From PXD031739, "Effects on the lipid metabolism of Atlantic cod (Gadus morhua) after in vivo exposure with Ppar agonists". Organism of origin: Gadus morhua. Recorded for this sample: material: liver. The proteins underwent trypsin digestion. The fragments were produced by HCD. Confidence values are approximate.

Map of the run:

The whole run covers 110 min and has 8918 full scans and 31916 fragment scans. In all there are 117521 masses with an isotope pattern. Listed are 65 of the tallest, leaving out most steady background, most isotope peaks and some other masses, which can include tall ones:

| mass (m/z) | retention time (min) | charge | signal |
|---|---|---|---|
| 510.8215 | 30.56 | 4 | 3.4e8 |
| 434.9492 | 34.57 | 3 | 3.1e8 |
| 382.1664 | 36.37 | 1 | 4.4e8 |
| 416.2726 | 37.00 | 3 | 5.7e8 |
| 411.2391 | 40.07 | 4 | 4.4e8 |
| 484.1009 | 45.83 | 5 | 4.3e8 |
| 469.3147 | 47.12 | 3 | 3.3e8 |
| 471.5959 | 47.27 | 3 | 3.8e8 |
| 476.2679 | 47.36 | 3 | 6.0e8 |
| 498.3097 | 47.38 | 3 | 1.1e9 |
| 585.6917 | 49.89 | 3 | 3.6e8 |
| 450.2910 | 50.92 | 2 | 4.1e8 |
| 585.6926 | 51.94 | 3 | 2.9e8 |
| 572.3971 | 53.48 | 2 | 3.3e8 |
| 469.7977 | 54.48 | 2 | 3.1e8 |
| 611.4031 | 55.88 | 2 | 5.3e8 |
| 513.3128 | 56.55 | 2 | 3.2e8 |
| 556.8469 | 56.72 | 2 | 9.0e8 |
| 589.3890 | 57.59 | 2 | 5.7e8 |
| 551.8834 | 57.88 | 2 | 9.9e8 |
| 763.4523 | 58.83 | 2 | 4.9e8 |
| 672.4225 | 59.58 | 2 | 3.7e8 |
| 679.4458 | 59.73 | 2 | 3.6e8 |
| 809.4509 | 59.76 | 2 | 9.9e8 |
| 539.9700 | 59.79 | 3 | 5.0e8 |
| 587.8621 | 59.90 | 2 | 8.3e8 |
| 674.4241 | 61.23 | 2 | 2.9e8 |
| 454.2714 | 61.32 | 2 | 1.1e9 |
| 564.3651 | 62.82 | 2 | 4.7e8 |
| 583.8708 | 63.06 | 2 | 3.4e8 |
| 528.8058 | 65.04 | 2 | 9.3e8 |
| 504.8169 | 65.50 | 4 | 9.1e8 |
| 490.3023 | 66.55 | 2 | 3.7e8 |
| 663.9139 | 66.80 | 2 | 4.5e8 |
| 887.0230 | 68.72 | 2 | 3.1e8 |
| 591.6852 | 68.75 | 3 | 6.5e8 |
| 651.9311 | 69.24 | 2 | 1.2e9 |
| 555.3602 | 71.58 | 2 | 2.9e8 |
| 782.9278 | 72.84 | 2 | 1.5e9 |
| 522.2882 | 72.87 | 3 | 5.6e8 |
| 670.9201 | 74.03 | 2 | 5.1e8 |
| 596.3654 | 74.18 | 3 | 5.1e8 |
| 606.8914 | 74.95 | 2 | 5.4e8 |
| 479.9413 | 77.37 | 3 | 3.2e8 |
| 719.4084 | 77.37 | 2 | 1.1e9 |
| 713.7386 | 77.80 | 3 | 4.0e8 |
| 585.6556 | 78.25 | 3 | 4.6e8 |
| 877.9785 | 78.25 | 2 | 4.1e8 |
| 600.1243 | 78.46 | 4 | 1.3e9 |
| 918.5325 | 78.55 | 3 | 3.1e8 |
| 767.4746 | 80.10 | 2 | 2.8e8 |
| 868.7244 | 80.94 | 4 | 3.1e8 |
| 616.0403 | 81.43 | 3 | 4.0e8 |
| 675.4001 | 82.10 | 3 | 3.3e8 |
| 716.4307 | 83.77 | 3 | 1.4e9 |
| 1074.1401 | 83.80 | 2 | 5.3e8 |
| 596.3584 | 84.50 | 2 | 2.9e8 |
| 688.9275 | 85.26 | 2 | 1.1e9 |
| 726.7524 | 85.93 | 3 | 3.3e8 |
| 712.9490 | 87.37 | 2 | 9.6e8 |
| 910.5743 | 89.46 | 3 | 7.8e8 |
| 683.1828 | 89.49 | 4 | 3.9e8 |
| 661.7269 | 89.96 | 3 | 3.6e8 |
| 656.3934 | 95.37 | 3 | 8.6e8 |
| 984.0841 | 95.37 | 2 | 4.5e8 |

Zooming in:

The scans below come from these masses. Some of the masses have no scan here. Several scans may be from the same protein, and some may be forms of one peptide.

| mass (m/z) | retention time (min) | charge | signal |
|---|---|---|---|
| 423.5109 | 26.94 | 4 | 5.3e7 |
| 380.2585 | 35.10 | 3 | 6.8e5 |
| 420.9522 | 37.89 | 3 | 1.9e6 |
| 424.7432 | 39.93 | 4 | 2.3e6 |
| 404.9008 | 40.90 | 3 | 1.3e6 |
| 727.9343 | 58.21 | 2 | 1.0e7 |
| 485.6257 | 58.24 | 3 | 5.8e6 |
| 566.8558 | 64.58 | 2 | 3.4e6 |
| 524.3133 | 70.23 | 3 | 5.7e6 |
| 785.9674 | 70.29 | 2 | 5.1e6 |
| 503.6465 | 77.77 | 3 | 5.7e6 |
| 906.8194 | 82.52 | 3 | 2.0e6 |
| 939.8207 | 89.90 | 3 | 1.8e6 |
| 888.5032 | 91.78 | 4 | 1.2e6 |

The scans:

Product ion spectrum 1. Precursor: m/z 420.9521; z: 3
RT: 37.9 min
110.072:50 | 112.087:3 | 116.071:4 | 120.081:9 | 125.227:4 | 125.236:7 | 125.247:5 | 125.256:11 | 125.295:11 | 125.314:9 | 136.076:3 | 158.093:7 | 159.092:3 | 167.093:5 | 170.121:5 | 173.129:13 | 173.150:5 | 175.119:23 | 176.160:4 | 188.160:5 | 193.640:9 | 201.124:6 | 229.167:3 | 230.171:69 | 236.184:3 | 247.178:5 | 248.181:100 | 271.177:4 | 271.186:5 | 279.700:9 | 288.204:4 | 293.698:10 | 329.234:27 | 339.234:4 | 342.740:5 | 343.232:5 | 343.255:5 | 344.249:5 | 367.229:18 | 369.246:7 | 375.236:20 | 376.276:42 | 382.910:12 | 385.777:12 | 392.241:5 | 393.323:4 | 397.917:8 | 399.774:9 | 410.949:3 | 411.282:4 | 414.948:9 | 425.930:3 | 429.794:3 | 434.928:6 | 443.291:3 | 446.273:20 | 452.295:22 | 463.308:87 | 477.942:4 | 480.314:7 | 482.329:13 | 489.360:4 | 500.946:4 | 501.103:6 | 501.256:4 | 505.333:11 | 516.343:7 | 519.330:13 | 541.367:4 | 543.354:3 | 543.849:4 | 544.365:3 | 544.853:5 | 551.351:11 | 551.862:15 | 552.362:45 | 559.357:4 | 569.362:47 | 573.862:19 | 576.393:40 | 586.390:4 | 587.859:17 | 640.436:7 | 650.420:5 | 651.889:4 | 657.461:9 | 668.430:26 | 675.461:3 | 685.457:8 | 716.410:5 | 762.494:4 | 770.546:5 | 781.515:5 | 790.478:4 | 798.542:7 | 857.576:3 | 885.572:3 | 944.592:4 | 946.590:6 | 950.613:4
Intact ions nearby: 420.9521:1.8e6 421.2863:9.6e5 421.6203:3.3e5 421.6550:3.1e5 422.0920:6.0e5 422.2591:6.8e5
Marked peaks:
376.276 → y1 +K[TMT6plex]
463.308 → y2 +S
576.393 → y3 +L
675.461 → y4 +V
762.494 → y5 +S
193.640 → b1 2+ +[TMT6plex]-R
586.390 → b3 +LS
293.698 → b3 2+
685.457 → b4 +V
343.232 → b4 2+
798.542 → b5 +L
399.774 → b5 2+
885.572 → b6 +S
443.291 → b6 2+
482.329 → b2-NH3
569.362 → b3-NH3
668.430 → b4-NH3
781.515 → b5-NH3
657.461 → a4
770.546 → a5
857.576 → a6
414.948 → p-H2O 3+
112.087 → R-NH3 immonium
230.171 → whole tag
Call: [TMT6plex]-RLSVLSK[TMT6plex] - 0.99
Source protein: Amine oxidase (mao, A0A8C5CQL3)

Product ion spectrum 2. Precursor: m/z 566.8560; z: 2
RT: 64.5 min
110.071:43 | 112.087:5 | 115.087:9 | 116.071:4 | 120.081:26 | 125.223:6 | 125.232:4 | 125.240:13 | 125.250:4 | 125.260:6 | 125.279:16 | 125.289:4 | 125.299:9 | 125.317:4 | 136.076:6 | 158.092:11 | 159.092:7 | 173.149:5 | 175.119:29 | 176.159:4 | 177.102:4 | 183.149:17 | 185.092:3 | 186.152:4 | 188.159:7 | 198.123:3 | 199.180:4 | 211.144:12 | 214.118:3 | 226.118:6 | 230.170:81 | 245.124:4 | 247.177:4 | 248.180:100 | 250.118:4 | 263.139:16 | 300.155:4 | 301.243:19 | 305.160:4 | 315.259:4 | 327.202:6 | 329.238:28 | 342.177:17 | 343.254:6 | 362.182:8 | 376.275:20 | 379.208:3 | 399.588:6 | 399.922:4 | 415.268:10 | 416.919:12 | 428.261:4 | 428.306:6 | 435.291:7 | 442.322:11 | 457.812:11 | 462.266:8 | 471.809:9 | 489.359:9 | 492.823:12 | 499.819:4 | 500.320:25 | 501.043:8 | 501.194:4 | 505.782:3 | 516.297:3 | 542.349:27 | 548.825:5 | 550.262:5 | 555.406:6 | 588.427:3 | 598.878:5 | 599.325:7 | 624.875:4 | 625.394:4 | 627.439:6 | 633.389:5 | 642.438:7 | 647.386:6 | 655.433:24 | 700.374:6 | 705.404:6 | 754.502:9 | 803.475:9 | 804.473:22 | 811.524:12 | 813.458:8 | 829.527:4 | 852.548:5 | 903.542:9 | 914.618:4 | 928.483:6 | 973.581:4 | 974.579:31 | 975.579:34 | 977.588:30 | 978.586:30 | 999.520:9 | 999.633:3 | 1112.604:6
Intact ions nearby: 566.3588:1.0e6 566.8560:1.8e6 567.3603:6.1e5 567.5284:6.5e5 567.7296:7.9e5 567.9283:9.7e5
Marked peaks:
175.119 → y1 +R
379.208 → y3 +GF
705.404 → y6 +NLV
804.473 → y7 +V
329.238 → b1 +[TMT6plex]-V
428.306 → b2 +V
542.349 → b3 +N
655.433 → b4 +L
754.502 → b5 +V
811.524 → b6 +G
158.092 → y1-NH3
305.160 → y2-NH3
362.182 → y3-NH3
301.243 → a1
627.439 → a4
327.202 → internal VNL
112.087 → R-NH3 immonium
120.081 → F immonium
230.170 → whole tag
Call: [TMT6plex]-VVNLVGFR - 0.99
Source protein: Matrin-3 (matr3l1.2, A0A8C5AG15)

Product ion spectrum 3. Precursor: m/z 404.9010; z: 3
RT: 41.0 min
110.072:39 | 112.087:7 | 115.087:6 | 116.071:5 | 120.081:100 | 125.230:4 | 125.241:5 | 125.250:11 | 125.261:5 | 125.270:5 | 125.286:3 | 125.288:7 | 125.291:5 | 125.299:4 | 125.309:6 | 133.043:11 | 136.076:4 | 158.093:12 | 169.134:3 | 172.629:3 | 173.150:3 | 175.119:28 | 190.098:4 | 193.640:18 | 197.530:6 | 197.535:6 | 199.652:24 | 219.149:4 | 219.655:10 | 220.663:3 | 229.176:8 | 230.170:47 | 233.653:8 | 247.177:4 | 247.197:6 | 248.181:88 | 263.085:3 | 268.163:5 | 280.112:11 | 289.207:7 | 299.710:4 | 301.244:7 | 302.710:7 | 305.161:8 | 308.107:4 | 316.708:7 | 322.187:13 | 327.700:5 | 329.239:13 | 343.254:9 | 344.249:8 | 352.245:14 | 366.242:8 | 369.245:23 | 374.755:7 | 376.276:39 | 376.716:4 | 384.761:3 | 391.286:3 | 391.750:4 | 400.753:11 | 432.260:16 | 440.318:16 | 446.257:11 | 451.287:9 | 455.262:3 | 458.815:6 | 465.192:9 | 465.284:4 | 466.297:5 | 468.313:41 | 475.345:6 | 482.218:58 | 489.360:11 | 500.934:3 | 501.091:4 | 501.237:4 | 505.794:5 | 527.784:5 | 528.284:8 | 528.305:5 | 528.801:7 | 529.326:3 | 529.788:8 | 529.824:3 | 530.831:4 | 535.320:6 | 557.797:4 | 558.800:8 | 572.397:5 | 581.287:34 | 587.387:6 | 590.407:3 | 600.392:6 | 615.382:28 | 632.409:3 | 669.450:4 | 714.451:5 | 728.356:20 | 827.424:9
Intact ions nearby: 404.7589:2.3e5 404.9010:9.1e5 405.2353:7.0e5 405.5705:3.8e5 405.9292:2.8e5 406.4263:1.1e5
Marked peaks:
175.119 → y1 +R
322.187 → y2 +F
482.218 → y3 +C[Carbamidomethyl]
581.287 → y4 +V
728.356 → y5 +F
827.424 → y6 +V
193.640 → b1 2+ +[TMT6plex]-R
632.409 → b3 +VF
316.708 → b3 2+
366.242 → b4 2+ +V
446.257 → b5 2+ +C[Carbamidomethyl]
158.093 → y1-NH3
305.161 → y2-NH3
465.192 → y3-NH3
468.313 → b2-NH3
615.382 → b3-NH3
714.451 → b4-NH3
112.087 → R-NH3 immonium
120.081 → F immonium
133.043 → C(cam) immonium
230.170 → whole tag
Call: [TMT6plex]-RVFVC[Carbamidomethyl]FR - 0.99
Source protein: Dihydropyrimidine dehydrogenase [NADP(+)] (A0A8C5AIR6)

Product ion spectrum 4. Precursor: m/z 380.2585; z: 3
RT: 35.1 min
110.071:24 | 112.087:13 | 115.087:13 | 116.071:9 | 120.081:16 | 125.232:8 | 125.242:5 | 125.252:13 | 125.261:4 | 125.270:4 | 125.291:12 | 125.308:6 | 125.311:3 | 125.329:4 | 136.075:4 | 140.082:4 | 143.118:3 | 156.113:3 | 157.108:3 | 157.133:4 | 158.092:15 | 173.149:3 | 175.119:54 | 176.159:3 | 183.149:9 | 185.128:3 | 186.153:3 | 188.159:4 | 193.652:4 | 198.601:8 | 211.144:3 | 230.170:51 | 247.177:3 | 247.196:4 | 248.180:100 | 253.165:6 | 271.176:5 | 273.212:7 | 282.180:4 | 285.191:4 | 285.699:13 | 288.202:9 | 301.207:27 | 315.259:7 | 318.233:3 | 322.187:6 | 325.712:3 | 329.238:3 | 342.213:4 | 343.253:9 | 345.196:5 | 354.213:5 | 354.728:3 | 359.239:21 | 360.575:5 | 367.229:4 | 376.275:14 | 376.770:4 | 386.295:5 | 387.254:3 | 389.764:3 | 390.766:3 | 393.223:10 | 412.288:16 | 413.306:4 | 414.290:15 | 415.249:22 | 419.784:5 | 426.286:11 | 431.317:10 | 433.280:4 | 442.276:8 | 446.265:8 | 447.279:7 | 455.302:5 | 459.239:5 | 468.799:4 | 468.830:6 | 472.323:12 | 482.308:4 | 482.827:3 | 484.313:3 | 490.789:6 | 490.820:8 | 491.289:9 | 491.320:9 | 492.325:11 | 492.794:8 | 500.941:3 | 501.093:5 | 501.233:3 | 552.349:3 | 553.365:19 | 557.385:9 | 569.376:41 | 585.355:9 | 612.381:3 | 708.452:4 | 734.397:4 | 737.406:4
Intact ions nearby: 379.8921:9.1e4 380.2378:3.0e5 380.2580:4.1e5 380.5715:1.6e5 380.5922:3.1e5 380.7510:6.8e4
Marked peaks:
175.119 → y1 +R
288.202 → y2 +L
359.239 → y3 +A
472.323 → y4 +I
569.376 → y5 +P
285.191 → y5 2+
419.784 → y7 2+ +IR
301.207 → b1 +[TMT6plex]-A
414.290 → b2 +I
285.699 → b3 2+ +R
390.766 → b5 2+ +PI
426.286 → b6 2+ +A
482.827 → b7 2+ +L
157.108 → y1-H2O
158.092 → y1-NH3
271.176 → y2-NH3
342.213 → y3-NH3
552.349 → y5-NH3
708.452 → y6-NH3
354.728 → y6-NH3 2+
553.365 → b3-NH3
325.712 → b4-NH3 2+
273.212 → a1
386.295 → a2
282.180 → internal PIA
112.087 → R-NH3 immonium
230.170 → whole tag
Call: [TMT6plex]-AIRPIALR - 0.99
Source protein: Dihydropyrimidine dehydrogenase [NADP(+)] (A0A8C5AIR6)

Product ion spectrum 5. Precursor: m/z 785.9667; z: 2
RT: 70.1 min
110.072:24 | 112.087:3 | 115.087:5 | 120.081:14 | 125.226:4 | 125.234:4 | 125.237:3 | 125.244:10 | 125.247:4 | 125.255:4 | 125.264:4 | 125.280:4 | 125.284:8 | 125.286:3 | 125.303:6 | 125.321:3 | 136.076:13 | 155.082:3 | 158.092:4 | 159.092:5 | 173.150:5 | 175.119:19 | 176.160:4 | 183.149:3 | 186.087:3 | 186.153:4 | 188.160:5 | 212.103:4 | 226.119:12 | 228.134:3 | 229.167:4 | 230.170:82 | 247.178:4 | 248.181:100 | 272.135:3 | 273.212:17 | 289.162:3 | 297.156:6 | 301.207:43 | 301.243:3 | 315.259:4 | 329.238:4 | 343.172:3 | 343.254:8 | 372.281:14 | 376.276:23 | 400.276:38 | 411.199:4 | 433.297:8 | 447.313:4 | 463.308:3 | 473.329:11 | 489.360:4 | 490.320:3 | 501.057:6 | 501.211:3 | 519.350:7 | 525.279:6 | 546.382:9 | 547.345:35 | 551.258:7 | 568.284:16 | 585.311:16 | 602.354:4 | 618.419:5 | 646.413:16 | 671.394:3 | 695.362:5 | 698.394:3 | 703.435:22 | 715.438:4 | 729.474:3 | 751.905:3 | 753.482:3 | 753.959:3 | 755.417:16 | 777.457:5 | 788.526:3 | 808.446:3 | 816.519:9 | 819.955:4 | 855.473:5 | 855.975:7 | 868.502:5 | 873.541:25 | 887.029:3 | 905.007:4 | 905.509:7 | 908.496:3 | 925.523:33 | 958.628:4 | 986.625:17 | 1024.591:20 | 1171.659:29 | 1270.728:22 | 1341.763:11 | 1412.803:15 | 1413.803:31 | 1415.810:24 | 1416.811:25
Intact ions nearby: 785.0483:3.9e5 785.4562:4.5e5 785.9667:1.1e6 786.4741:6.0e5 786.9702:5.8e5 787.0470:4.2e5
Marked peaks:
175.119 → y1 +R
289.162 → y2 +N
585.311 → y5 +PQA
698.394 → y6 +L
755.417 → y7 +G
868.502 → y8 +I
925.523 → y9 +G
1024.591 → y10 +V
1171.659 → y11 +F
1270.728 → y12 +V
301.207 → b1 +[TMT6plex]-A
400.276 → b2 +V
547.345 → b3 +F
646.413 → b4 +V
703.435 → b5 +G
816.519 → b6 +I
873.541 → b7 +G
986.625 → b8 +L
158.092 → y1-NH3
272.135 → y2-NH3
343.172 → y3-NH3
568.284 → y5-NH3
908.496 → y9-NH3
273.212 → a1
372.281 → a2
519.350 → a3
618.419 → a4
788.526 → a6
958.628 → a8
777.457 → p-NH3 2+
186.087 → internal AN
226.119 → internal PQ
228.134 → internal GIG
297.156 → internal PQA
411.199 → internal PQAN
112.087 → R-NH3 immonium
120.081 → F immonium
230.170 → whole tag
Call: [TMT6plex]-AVFVGIGLPQANR - 0.99
Source protein: Dihydropyrimidine dehydrogenase [NADP(+)] (A0A8C5AIR6)

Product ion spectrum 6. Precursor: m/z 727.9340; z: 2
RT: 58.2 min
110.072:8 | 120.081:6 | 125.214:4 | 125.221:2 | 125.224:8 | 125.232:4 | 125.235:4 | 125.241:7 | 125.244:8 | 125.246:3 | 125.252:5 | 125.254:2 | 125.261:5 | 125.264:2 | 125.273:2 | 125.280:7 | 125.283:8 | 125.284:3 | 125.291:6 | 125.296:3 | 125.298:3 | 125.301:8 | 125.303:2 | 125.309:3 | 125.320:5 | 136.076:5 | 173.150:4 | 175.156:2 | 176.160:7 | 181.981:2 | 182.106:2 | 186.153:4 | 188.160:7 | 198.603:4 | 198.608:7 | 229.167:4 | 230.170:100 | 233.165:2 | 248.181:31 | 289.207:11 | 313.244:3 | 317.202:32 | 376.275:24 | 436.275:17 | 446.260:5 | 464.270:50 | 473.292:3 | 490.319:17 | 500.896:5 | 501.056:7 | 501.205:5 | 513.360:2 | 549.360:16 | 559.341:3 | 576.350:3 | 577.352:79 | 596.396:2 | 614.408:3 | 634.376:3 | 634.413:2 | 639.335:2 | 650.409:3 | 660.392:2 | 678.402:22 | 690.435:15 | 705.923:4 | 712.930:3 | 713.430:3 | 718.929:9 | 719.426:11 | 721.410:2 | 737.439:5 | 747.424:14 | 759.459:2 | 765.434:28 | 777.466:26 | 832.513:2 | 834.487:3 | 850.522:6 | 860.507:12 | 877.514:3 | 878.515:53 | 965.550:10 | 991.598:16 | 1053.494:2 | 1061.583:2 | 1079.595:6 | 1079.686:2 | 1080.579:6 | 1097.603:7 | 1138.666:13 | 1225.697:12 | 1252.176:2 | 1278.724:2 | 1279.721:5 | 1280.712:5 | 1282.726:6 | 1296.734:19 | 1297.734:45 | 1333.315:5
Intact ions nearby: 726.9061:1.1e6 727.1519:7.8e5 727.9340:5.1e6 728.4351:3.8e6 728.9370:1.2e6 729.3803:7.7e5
Marked peaks:
376.275 → y1 +K[TMT6plex]
490.319 → y2 +N
690.435 → y4 +IS
777.466 → y5 +S
991.598 → y7 +IT
1138.666 → y8 +F
317.202 → b1 +[TMT6plex]-S
464.270 → b2 +F
577.352 → b3 +I
678.402 → b4 +T
765.434 → b5 +S
878.515 → b6 +I
965.550 → b7 +S
1079.595 → b8 +N
473.292 → y2-NH3
759.459 → y5-H2O
446.260 → b2-H2O
559.341 → b3-H2O
660.392 → b4-H2O
747.424 → b5-H2O
860.507 → b6-H2O
1061.583 → b8-H2O
289.207 → a1
436.275 → a2
549.360 → a3
650.409 → a4
737.439 → a5
850.522 → a6
718.929 → p-H2O 2+
719.426 → p-NH3 2+
120.081 → F immonium
230.170 → whole tag
Call: [TMT6plex]-SFITSISNK[TMT6plex] - 0.99
Source protein: Dihydropyrimidine dehydrogenase [NADP(+)] (A0A8C5AIR6)

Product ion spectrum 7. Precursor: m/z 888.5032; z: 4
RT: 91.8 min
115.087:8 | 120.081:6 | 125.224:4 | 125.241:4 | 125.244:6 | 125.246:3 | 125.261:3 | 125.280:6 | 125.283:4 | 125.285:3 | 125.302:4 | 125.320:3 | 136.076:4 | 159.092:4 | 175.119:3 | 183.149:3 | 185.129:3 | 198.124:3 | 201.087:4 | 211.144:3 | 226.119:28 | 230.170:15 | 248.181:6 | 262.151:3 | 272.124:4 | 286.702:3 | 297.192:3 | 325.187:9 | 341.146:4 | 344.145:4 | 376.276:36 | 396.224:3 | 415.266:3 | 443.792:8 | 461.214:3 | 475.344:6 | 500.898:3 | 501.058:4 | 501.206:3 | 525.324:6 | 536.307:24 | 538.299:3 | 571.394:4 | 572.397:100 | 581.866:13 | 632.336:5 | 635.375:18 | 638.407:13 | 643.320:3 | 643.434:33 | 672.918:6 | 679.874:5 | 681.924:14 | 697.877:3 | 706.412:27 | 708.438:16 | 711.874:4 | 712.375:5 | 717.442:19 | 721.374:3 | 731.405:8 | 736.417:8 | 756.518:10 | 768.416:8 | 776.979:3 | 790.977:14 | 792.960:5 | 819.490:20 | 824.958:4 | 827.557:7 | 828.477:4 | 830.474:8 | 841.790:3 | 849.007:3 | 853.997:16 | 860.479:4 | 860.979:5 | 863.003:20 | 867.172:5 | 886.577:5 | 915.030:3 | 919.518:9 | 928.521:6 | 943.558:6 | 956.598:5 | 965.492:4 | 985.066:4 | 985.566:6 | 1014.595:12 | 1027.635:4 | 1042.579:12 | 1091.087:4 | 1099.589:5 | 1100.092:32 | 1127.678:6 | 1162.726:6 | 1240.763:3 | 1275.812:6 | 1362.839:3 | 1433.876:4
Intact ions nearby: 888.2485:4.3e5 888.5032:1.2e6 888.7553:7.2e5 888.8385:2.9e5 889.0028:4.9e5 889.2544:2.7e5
Marked peaks:
376.276 → y1 +K[TMT6plex]
475.344 → y2 +V
572.397 → y3 +P
286.702 → y3 2+
643.434 → y4 +A
756.518 → y5 +L
827.557 → y6 +A
956.598 → y7 +E
1027.635 → y8 +A
886.577 → b4
443.792 → b4 2+
525.324 → b5 2+ +Y
1162.726 → b6 +I
581.866 → b6 2+
1275.812 → b7 +I
638.407 → b7 2+
1362.839 → b8 +S
681.924 → b8 2+
1433.876 → b9 +A
717.442 → b9 2+
790.977 → b10 2+ +F
819.490 → b11 2+ +G
863.003 → b12 2+ +S
928.521 → b13 2+ +M
985.066 → b14 2+ +L
1042.579 → b15 2+ +D
1100.092 → b16 2+ +D
672.918 → b8-H2O 2+
708.438 → b9-H2O 2+
853.997 → b12-H2O 2+
919.518 → b13-H2O 2+
1091.087 → b16-H2O 2+
185.129 → internal AL
198.124 → internal PQ-CO
201.087 → internal AE
226.119 → internal PQ
272.124 → internal AEA
325.187 → internal PQV
341.146 → internal DPQ
344.145 → internal LDD
396.224 → internal PQVA
120.081 → F immonium
136.076 → Y immonium
230.170 → whole tag
985.566 → b14 2+ M+1
Call: [TMT6plex]-LK[TMT6plex]ADYIISAFGSMLDDPQVAEALAPVK[TMT6plex] selected as M+1 - 0.98
Source protein: Dihydropyrimidine dehydrogenase [NADP(+)] (A0A8C5AIR6)

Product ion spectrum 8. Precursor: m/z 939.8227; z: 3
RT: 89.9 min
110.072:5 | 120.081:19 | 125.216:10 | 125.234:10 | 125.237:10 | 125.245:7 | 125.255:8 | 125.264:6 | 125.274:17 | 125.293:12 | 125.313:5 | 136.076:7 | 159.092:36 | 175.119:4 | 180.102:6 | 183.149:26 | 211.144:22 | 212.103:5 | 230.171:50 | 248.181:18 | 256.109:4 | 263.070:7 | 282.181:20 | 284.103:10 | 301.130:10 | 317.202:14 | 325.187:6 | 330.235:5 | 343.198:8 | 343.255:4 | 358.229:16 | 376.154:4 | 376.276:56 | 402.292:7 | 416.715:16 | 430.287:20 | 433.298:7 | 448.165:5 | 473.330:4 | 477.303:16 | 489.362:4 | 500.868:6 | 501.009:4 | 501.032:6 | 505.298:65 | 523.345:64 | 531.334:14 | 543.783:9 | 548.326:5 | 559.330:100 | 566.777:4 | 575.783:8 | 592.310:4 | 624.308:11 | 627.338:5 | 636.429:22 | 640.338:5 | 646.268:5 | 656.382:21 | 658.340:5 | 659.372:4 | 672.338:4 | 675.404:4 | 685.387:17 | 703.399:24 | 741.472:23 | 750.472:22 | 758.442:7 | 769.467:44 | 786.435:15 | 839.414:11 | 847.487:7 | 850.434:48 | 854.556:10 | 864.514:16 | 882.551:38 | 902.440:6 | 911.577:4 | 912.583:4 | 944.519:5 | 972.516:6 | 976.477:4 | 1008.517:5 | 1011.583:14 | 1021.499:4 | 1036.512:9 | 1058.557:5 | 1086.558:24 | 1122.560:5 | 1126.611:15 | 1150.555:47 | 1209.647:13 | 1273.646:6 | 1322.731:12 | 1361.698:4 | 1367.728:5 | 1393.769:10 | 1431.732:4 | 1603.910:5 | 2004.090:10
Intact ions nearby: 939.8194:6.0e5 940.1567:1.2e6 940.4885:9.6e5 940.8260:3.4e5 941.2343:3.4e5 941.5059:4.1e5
Marked peaks:
376.276 → y1 +K[TMT6plex]
523.345 → y2 +F
636.429 → y3 +L
750.472 → y4 +N
864.514 → y5 +N
1011.583 → y6 +F
1126.611 → y7 +D
1273.646 → y8 +M[Oxidation]
358.229 → b2 +[TMT6plex]-GA
505.298 → b3 +F
703.399 → b5 +PT
850.434 → b6 +M[Oxidation]
1036.512 → b7 +W
1150.555 → b8 +N
1431.732 → b11 +PLA
847.487 → y5-NH3
1209.647 → y8-CH4SO
1322.731 → y9-CH4SO
1393.769 → y10-CH4SO
1603.910 → y12-CH4SO
685.387 → b5-H2O
786.435 → b6-CH4SO
972.516 → b7-CH4SO
1086.558 → b8-CH4SO
1367.728 → b11-CH4SO
330.235 → a2
477.303 → a3
675.404 → a5
1008.517 → a7
1122.560 → a8
282.181 → internal PLA
325.187 → internal NPL
376.154 → internal IM[Oxidation]D
448.165 → internal M[Oxidation]WN
646.268 → internal PTM[Oxidation]WN
120.081 → F immonium
159.092 → W immonium
230.171 → whole tag
Call: [TMT6plex]-GAFPTM[Oxidation]WNPLAIM[Oxidation]DFNNLFK[TMT6plex] - 0.99
Source protein: Amine oxidase (mao, A0A8C5CQL3)

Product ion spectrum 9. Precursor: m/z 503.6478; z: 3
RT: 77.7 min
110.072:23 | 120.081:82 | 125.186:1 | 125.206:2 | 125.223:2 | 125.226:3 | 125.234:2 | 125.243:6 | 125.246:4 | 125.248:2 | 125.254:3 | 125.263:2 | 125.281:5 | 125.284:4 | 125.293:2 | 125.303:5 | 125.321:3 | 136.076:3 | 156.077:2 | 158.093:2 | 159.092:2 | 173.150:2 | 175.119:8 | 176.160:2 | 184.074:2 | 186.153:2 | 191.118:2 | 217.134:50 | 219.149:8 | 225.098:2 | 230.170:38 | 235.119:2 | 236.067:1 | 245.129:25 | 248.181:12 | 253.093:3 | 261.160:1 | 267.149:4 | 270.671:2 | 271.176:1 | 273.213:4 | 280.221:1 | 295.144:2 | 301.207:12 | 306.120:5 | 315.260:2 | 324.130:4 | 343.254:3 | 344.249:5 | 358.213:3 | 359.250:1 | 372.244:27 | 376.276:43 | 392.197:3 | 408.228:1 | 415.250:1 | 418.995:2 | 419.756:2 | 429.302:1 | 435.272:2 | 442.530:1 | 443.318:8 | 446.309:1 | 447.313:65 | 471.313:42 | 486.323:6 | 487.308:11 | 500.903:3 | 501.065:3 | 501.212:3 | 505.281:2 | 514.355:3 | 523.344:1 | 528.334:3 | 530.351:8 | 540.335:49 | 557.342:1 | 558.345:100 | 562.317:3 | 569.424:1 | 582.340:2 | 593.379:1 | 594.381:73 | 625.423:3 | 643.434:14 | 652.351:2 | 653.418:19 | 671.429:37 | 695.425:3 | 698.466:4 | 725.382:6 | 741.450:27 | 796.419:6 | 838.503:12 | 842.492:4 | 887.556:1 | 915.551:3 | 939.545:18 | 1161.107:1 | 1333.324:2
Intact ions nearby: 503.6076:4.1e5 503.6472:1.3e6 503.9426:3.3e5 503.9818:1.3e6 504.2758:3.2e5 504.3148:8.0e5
Marked peaks:
376.276 → y1 +K[TMT6plex]
447.313 → y2 +A
594.381 → y3 +F
741.450 → y4 +F
838.503 → y5 +P
419.756 → y5 2+
301.207 → b1 +[TMT6plex]-A
372.244 → b2 +A
471.313 → b3 +V
558.345 → b4 +S
671.429 → b5 +I
915.551 → b7 +PF
359.250 → y1-NH3
429.302 → y2-H2O
540.335 → b4-H2O
653.418 → b5-H2O
273.213 → a1
344.249 → a2
443.318 → a3
530.351 → a4
643.434 → a5
887.556 → a7
217.134 → internal PF-CO
245.129 → internal PF
267.149 → internal FF-CO
295.144 → internal FF
358.213 → internal IPF
392.197 → internal PFF
505.281 → internal IPFF
120.081 → F immonium
230.170 → whole tag
Call: [TMT6plex]-AAVSIPFFAK[TMT6plex] - 0.99
Source protein: Dihydropyrimidine dehydrogenase [NADP(+)] (A0A8C5AIR6)

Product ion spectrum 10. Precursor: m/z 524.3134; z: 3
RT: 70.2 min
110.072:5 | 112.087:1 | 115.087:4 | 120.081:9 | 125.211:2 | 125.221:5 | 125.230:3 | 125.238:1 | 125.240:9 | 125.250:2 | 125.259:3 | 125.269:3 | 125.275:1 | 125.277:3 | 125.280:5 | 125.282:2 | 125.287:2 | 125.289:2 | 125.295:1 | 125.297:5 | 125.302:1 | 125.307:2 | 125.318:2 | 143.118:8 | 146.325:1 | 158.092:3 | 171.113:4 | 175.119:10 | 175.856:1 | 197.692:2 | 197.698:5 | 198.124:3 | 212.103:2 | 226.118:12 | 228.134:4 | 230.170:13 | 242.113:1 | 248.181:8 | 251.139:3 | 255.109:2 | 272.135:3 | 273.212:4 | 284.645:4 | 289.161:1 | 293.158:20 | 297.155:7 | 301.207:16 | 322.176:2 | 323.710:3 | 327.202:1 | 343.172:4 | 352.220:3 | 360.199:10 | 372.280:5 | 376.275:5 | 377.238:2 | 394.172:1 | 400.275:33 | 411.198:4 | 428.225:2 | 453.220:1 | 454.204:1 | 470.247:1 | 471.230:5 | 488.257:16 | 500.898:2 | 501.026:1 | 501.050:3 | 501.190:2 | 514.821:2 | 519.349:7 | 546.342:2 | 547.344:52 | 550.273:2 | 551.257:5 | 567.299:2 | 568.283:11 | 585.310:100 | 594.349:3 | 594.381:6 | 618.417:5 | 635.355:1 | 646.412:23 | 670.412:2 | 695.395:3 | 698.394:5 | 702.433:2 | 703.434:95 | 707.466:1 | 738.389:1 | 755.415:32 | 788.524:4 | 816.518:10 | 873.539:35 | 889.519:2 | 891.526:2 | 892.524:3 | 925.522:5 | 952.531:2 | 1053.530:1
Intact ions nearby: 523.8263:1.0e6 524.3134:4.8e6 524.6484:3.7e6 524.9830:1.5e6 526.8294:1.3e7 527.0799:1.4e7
Same neutral mass as scan 5, in a different charge state and at about the same time. The peaks in common include scan 5's b6, b7, y1, y2, y5, y6, y7 and y9.
Marked peaks:
175.119 → y1 +R
289.161 → y2 +N
360.199 → y3 +A
488.257 → y4 +Q
585.310 → y5 +P
293.158 → y5 2+
698.394 → y6 +L
755.415 → y7 +G
925.522 → y9 +GI
301.207 → b1 +[TMT6plex]-A
400.275 → b2 +V
547.344 → b3 +F
646.412 → b4 +V
703.434 → b5 +G
816.518 → b6 +I
873.539 → b7 +G
158.092 → y1-NH3
272.135 → y2-NH3
343.172 → y3-NH3
470.247 → y4-H2O
471.230 → y4-NH3
568.283 → y5-NH3
284.645 → y5-NH3 2+
738.389 → y7-NH3
273.212 → a1
372.280 → a2
519.349 → a3
618.417 → a4
788.524 → a6
143.118 → internal GI-CO
171.113 → internal GI
198.124 → internal PQ-CO
226.118 → internal PQ
228.134 → internal GIG
297.155 → internal PQA
327.202 → internal VGIG
411.198 → internal PQAN
112.087 → R-NH3 immonium
120.081 → F immonium
230.170 → whole tag
Call: [TMT6plex]-AVFVGIGLPQANR - 0.99
Source protein: Dihydropyrimidine dehydrogenase [NADP(+)] (A0A8C5AIR6)

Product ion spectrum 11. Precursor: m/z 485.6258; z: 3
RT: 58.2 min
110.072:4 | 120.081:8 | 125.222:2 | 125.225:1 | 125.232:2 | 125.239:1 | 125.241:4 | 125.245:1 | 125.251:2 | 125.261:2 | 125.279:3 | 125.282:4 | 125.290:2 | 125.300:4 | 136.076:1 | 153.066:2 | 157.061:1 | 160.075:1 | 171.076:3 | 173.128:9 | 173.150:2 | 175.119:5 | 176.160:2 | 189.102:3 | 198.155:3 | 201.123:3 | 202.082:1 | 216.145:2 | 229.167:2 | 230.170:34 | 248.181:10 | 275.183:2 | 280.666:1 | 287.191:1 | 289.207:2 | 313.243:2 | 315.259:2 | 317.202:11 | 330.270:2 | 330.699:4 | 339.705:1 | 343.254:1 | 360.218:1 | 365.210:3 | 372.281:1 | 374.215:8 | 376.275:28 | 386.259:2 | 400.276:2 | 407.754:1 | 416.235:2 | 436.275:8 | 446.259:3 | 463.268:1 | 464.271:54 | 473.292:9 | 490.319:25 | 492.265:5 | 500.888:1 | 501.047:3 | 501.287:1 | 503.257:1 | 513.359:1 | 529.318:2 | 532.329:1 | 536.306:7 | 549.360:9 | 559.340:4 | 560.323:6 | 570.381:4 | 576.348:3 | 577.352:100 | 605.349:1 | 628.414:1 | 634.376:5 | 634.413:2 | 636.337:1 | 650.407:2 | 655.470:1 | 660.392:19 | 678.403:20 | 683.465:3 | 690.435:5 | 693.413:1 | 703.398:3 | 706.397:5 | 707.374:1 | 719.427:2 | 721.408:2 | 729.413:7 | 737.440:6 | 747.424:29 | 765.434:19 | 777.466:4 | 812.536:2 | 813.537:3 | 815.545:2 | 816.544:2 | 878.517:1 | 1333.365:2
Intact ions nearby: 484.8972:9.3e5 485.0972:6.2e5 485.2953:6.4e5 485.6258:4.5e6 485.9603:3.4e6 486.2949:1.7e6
Same neutral mass as scan 6, in a different charge state and at about the same time. Shared peaks include scan 6's b3, b4, b5, b6, y1, y2, y4 and y5.
Marked peaks:
376.275 → y1 +K[TMT6plex]
490.319 → y2 +N
690.435 → y4 +IS
777.466 → y5 +S
317.202 → b1 +[TMT6plex]-S
464.271 → b2 +F
577.352 → b3 +I
678.403 → b4 +T
765.434 → b5 +S
878.517 → b6 +I
473.292 → y2-NH3
560.323 → y3-NH3
280.666 → y3-NH3 2+
446.259 → b2-H2O
559.340 → b3-H2O
660.392 → b4-H2O
747.424 → b5-H2O
289.207 → a1
436.275 → a2
549.360 → a3
650.407 → a4
737.440 → a5
173.128 → internal SI-CO
201.123 → internal SI
202.082 → internal SN
120.081 → F immonium
230.170 → whole tag
Call: [TMT6plex]-SFITSISNK[TMT6plex] - 0.99
Source protein: Dihydropyrimidine dehydrogenase [NADP(+)] (A0A8C5AIR6)

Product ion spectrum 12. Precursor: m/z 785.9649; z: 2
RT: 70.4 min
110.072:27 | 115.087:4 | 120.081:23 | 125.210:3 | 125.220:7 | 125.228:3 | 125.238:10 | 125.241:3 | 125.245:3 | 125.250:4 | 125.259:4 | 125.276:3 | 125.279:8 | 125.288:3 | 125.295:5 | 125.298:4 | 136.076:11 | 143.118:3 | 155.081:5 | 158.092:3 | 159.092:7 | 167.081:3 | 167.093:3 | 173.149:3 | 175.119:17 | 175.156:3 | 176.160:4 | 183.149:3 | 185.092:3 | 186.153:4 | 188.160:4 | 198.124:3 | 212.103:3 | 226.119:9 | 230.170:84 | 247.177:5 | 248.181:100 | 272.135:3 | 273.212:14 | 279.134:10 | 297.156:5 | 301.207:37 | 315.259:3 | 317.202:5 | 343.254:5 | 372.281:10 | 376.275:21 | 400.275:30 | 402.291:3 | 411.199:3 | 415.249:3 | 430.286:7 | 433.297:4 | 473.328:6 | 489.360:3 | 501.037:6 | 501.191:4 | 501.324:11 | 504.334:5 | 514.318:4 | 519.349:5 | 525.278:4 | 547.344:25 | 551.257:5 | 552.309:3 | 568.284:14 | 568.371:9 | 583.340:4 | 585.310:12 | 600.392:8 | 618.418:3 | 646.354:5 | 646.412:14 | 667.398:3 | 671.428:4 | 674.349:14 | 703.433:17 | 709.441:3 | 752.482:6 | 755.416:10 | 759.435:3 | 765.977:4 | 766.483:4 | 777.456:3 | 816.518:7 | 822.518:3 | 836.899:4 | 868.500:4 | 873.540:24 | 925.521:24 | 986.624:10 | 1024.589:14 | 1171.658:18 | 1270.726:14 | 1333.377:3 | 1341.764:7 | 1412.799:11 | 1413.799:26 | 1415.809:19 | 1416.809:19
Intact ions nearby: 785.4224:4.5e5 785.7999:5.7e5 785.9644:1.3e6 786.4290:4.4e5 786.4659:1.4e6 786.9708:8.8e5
The same neutral mass as scan 10, at another charge and at about the same time. Shared peaks include scan 10's b4, b5, b6, b7, y1, y5, y7 and y9.
Marked peaks:
175.119 → y1 +R
585.310 → y5
755.416 → y7 +GL
868.500 → y8 +I
925.521 → y9 +G
1024.589 → y10 +V
1171.658 → y11 +F
1270.726 → y12 +V
301.207 → b1 +[TMT6plex]-A
400.275 → b2 +V
547.344 → b3 +F
646.412 → b4 +V
703.433 → b5 +G
816.518 → b6 +I
873.540 → b7 +G
986.624 → b8 +L
158.092 → y1-NH3
272.135 → y2-NH3
568.284 → y5-NH3
273.212 → a1
372.281 → a2
519.349 → a3
618.418 → a4
777.456 → p-NH3 2+
297.156 → internal PQA
411.199 → internal PQAN
120.081 → F immonium
230.170 → whole tag
Call: [TMT6plex]-AVFVGIGLPQANR - 0.99
Source protein: Dihydropyrimidine dehydrogenase [NADP(+)] (A0A8C5AIR6)

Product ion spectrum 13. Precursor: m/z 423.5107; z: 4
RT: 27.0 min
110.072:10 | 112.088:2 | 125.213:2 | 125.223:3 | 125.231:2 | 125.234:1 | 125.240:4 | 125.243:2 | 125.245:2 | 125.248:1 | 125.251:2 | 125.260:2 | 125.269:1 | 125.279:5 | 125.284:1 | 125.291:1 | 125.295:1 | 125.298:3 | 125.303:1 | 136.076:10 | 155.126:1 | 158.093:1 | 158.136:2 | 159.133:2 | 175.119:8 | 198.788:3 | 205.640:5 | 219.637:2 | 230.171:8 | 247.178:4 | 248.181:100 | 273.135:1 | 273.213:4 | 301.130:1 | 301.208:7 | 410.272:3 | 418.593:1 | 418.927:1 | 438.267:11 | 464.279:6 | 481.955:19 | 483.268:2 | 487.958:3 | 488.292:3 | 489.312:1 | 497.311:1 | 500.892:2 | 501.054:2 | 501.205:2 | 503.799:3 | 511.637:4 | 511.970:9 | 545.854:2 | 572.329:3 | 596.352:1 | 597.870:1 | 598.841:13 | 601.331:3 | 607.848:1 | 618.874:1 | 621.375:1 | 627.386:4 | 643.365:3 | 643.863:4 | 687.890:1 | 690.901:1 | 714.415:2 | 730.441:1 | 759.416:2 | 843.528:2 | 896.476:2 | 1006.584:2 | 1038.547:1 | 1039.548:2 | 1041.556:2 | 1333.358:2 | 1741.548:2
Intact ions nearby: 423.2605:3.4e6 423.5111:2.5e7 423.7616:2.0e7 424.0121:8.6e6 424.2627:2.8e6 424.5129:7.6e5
Marked peaks: nothing assigned
Call: no confident match

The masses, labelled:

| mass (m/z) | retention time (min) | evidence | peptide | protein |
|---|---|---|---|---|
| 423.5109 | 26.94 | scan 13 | not assigned | - |
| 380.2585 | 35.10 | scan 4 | [TMT6plex]-AIRPIALR | Dihydropyrimidine dehydrogenase [NADP(+)] (A0A8C5AIR6) |
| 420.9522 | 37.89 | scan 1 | [TMT6plex]-RLSVLSK[TMT6plex] | mao |
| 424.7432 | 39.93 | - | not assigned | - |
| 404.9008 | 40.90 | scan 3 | [TMT6plex]-RVFVC[Carbamidomethyl]FR | Dihydropyrimidine dehydrogenase [NADP(+)] (A0A8C5AIR6) |
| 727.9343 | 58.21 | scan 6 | [TMT6plex]-SFITSISNK[TMT6plex] | Dihydropyrimidine dehydrogenase [NADP(+)] (A0A8C5AIR6) |
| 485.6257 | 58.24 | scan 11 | [TMT6plex]-SFITSISNK[TMT6plex] | Dihydropyrimidine dehydrogenase [NADP(+)] (A0A8C5AIR6) |
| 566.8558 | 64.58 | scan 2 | [TMT6plex]-VVNLVGFR | matr3l1.2 |
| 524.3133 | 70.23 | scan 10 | [TMT6plex]-AVFVGIGLPQANR | Dihydropyrimidine dehydrogenase [NADP(+)] (A0A8C5AIR6) |
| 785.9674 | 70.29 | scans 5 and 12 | [TMT6plex]-AVFVGIGLPQANR | Dihydropyrimidine dehydrogenase [NADP(+)] (A0A8C5AIR6) |
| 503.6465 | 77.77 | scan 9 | [TMT6plex]-AAVSIPFFAK[TMT6plex] | Dihydropyrimidine dehydrogenase [NADP(+)] (A0A8C5AIR6) |
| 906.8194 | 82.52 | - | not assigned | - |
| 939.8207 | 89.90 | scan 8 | [TMT6plex]-GAFPTM[Oxidation]WNPLAIM[Oxidation]DFNNLFK[TMT6plex] | mao |
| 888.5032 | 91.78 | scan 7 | [TMT6plex]-LK[TMT6plex]ADYIISAFGSMLDDPQVAEALAPVK[TMT6plex] selected as M+1 | Dihydropyrimidine dehydrogenase [NADP(+)] (A0A8C5AIR6) |

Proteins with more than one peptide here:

- Scans 1 and 8: 2 peptides of Amine oxidase (mao, A0A8C5CQL3). These scans cover residues 104-123 and 354-360 of its 524 residues.
- Scans 3, 4, 5, 6, 7, 9, 10, 11 and 12: 6 peptides of Dihydropyrimidine dehydrogenase [NADP(+)] (A0A8C5AIR6). These scans cover residues 99-107, 278-290, 358-364, 429-455, 700-709 and 769-776 of its 1025 residues.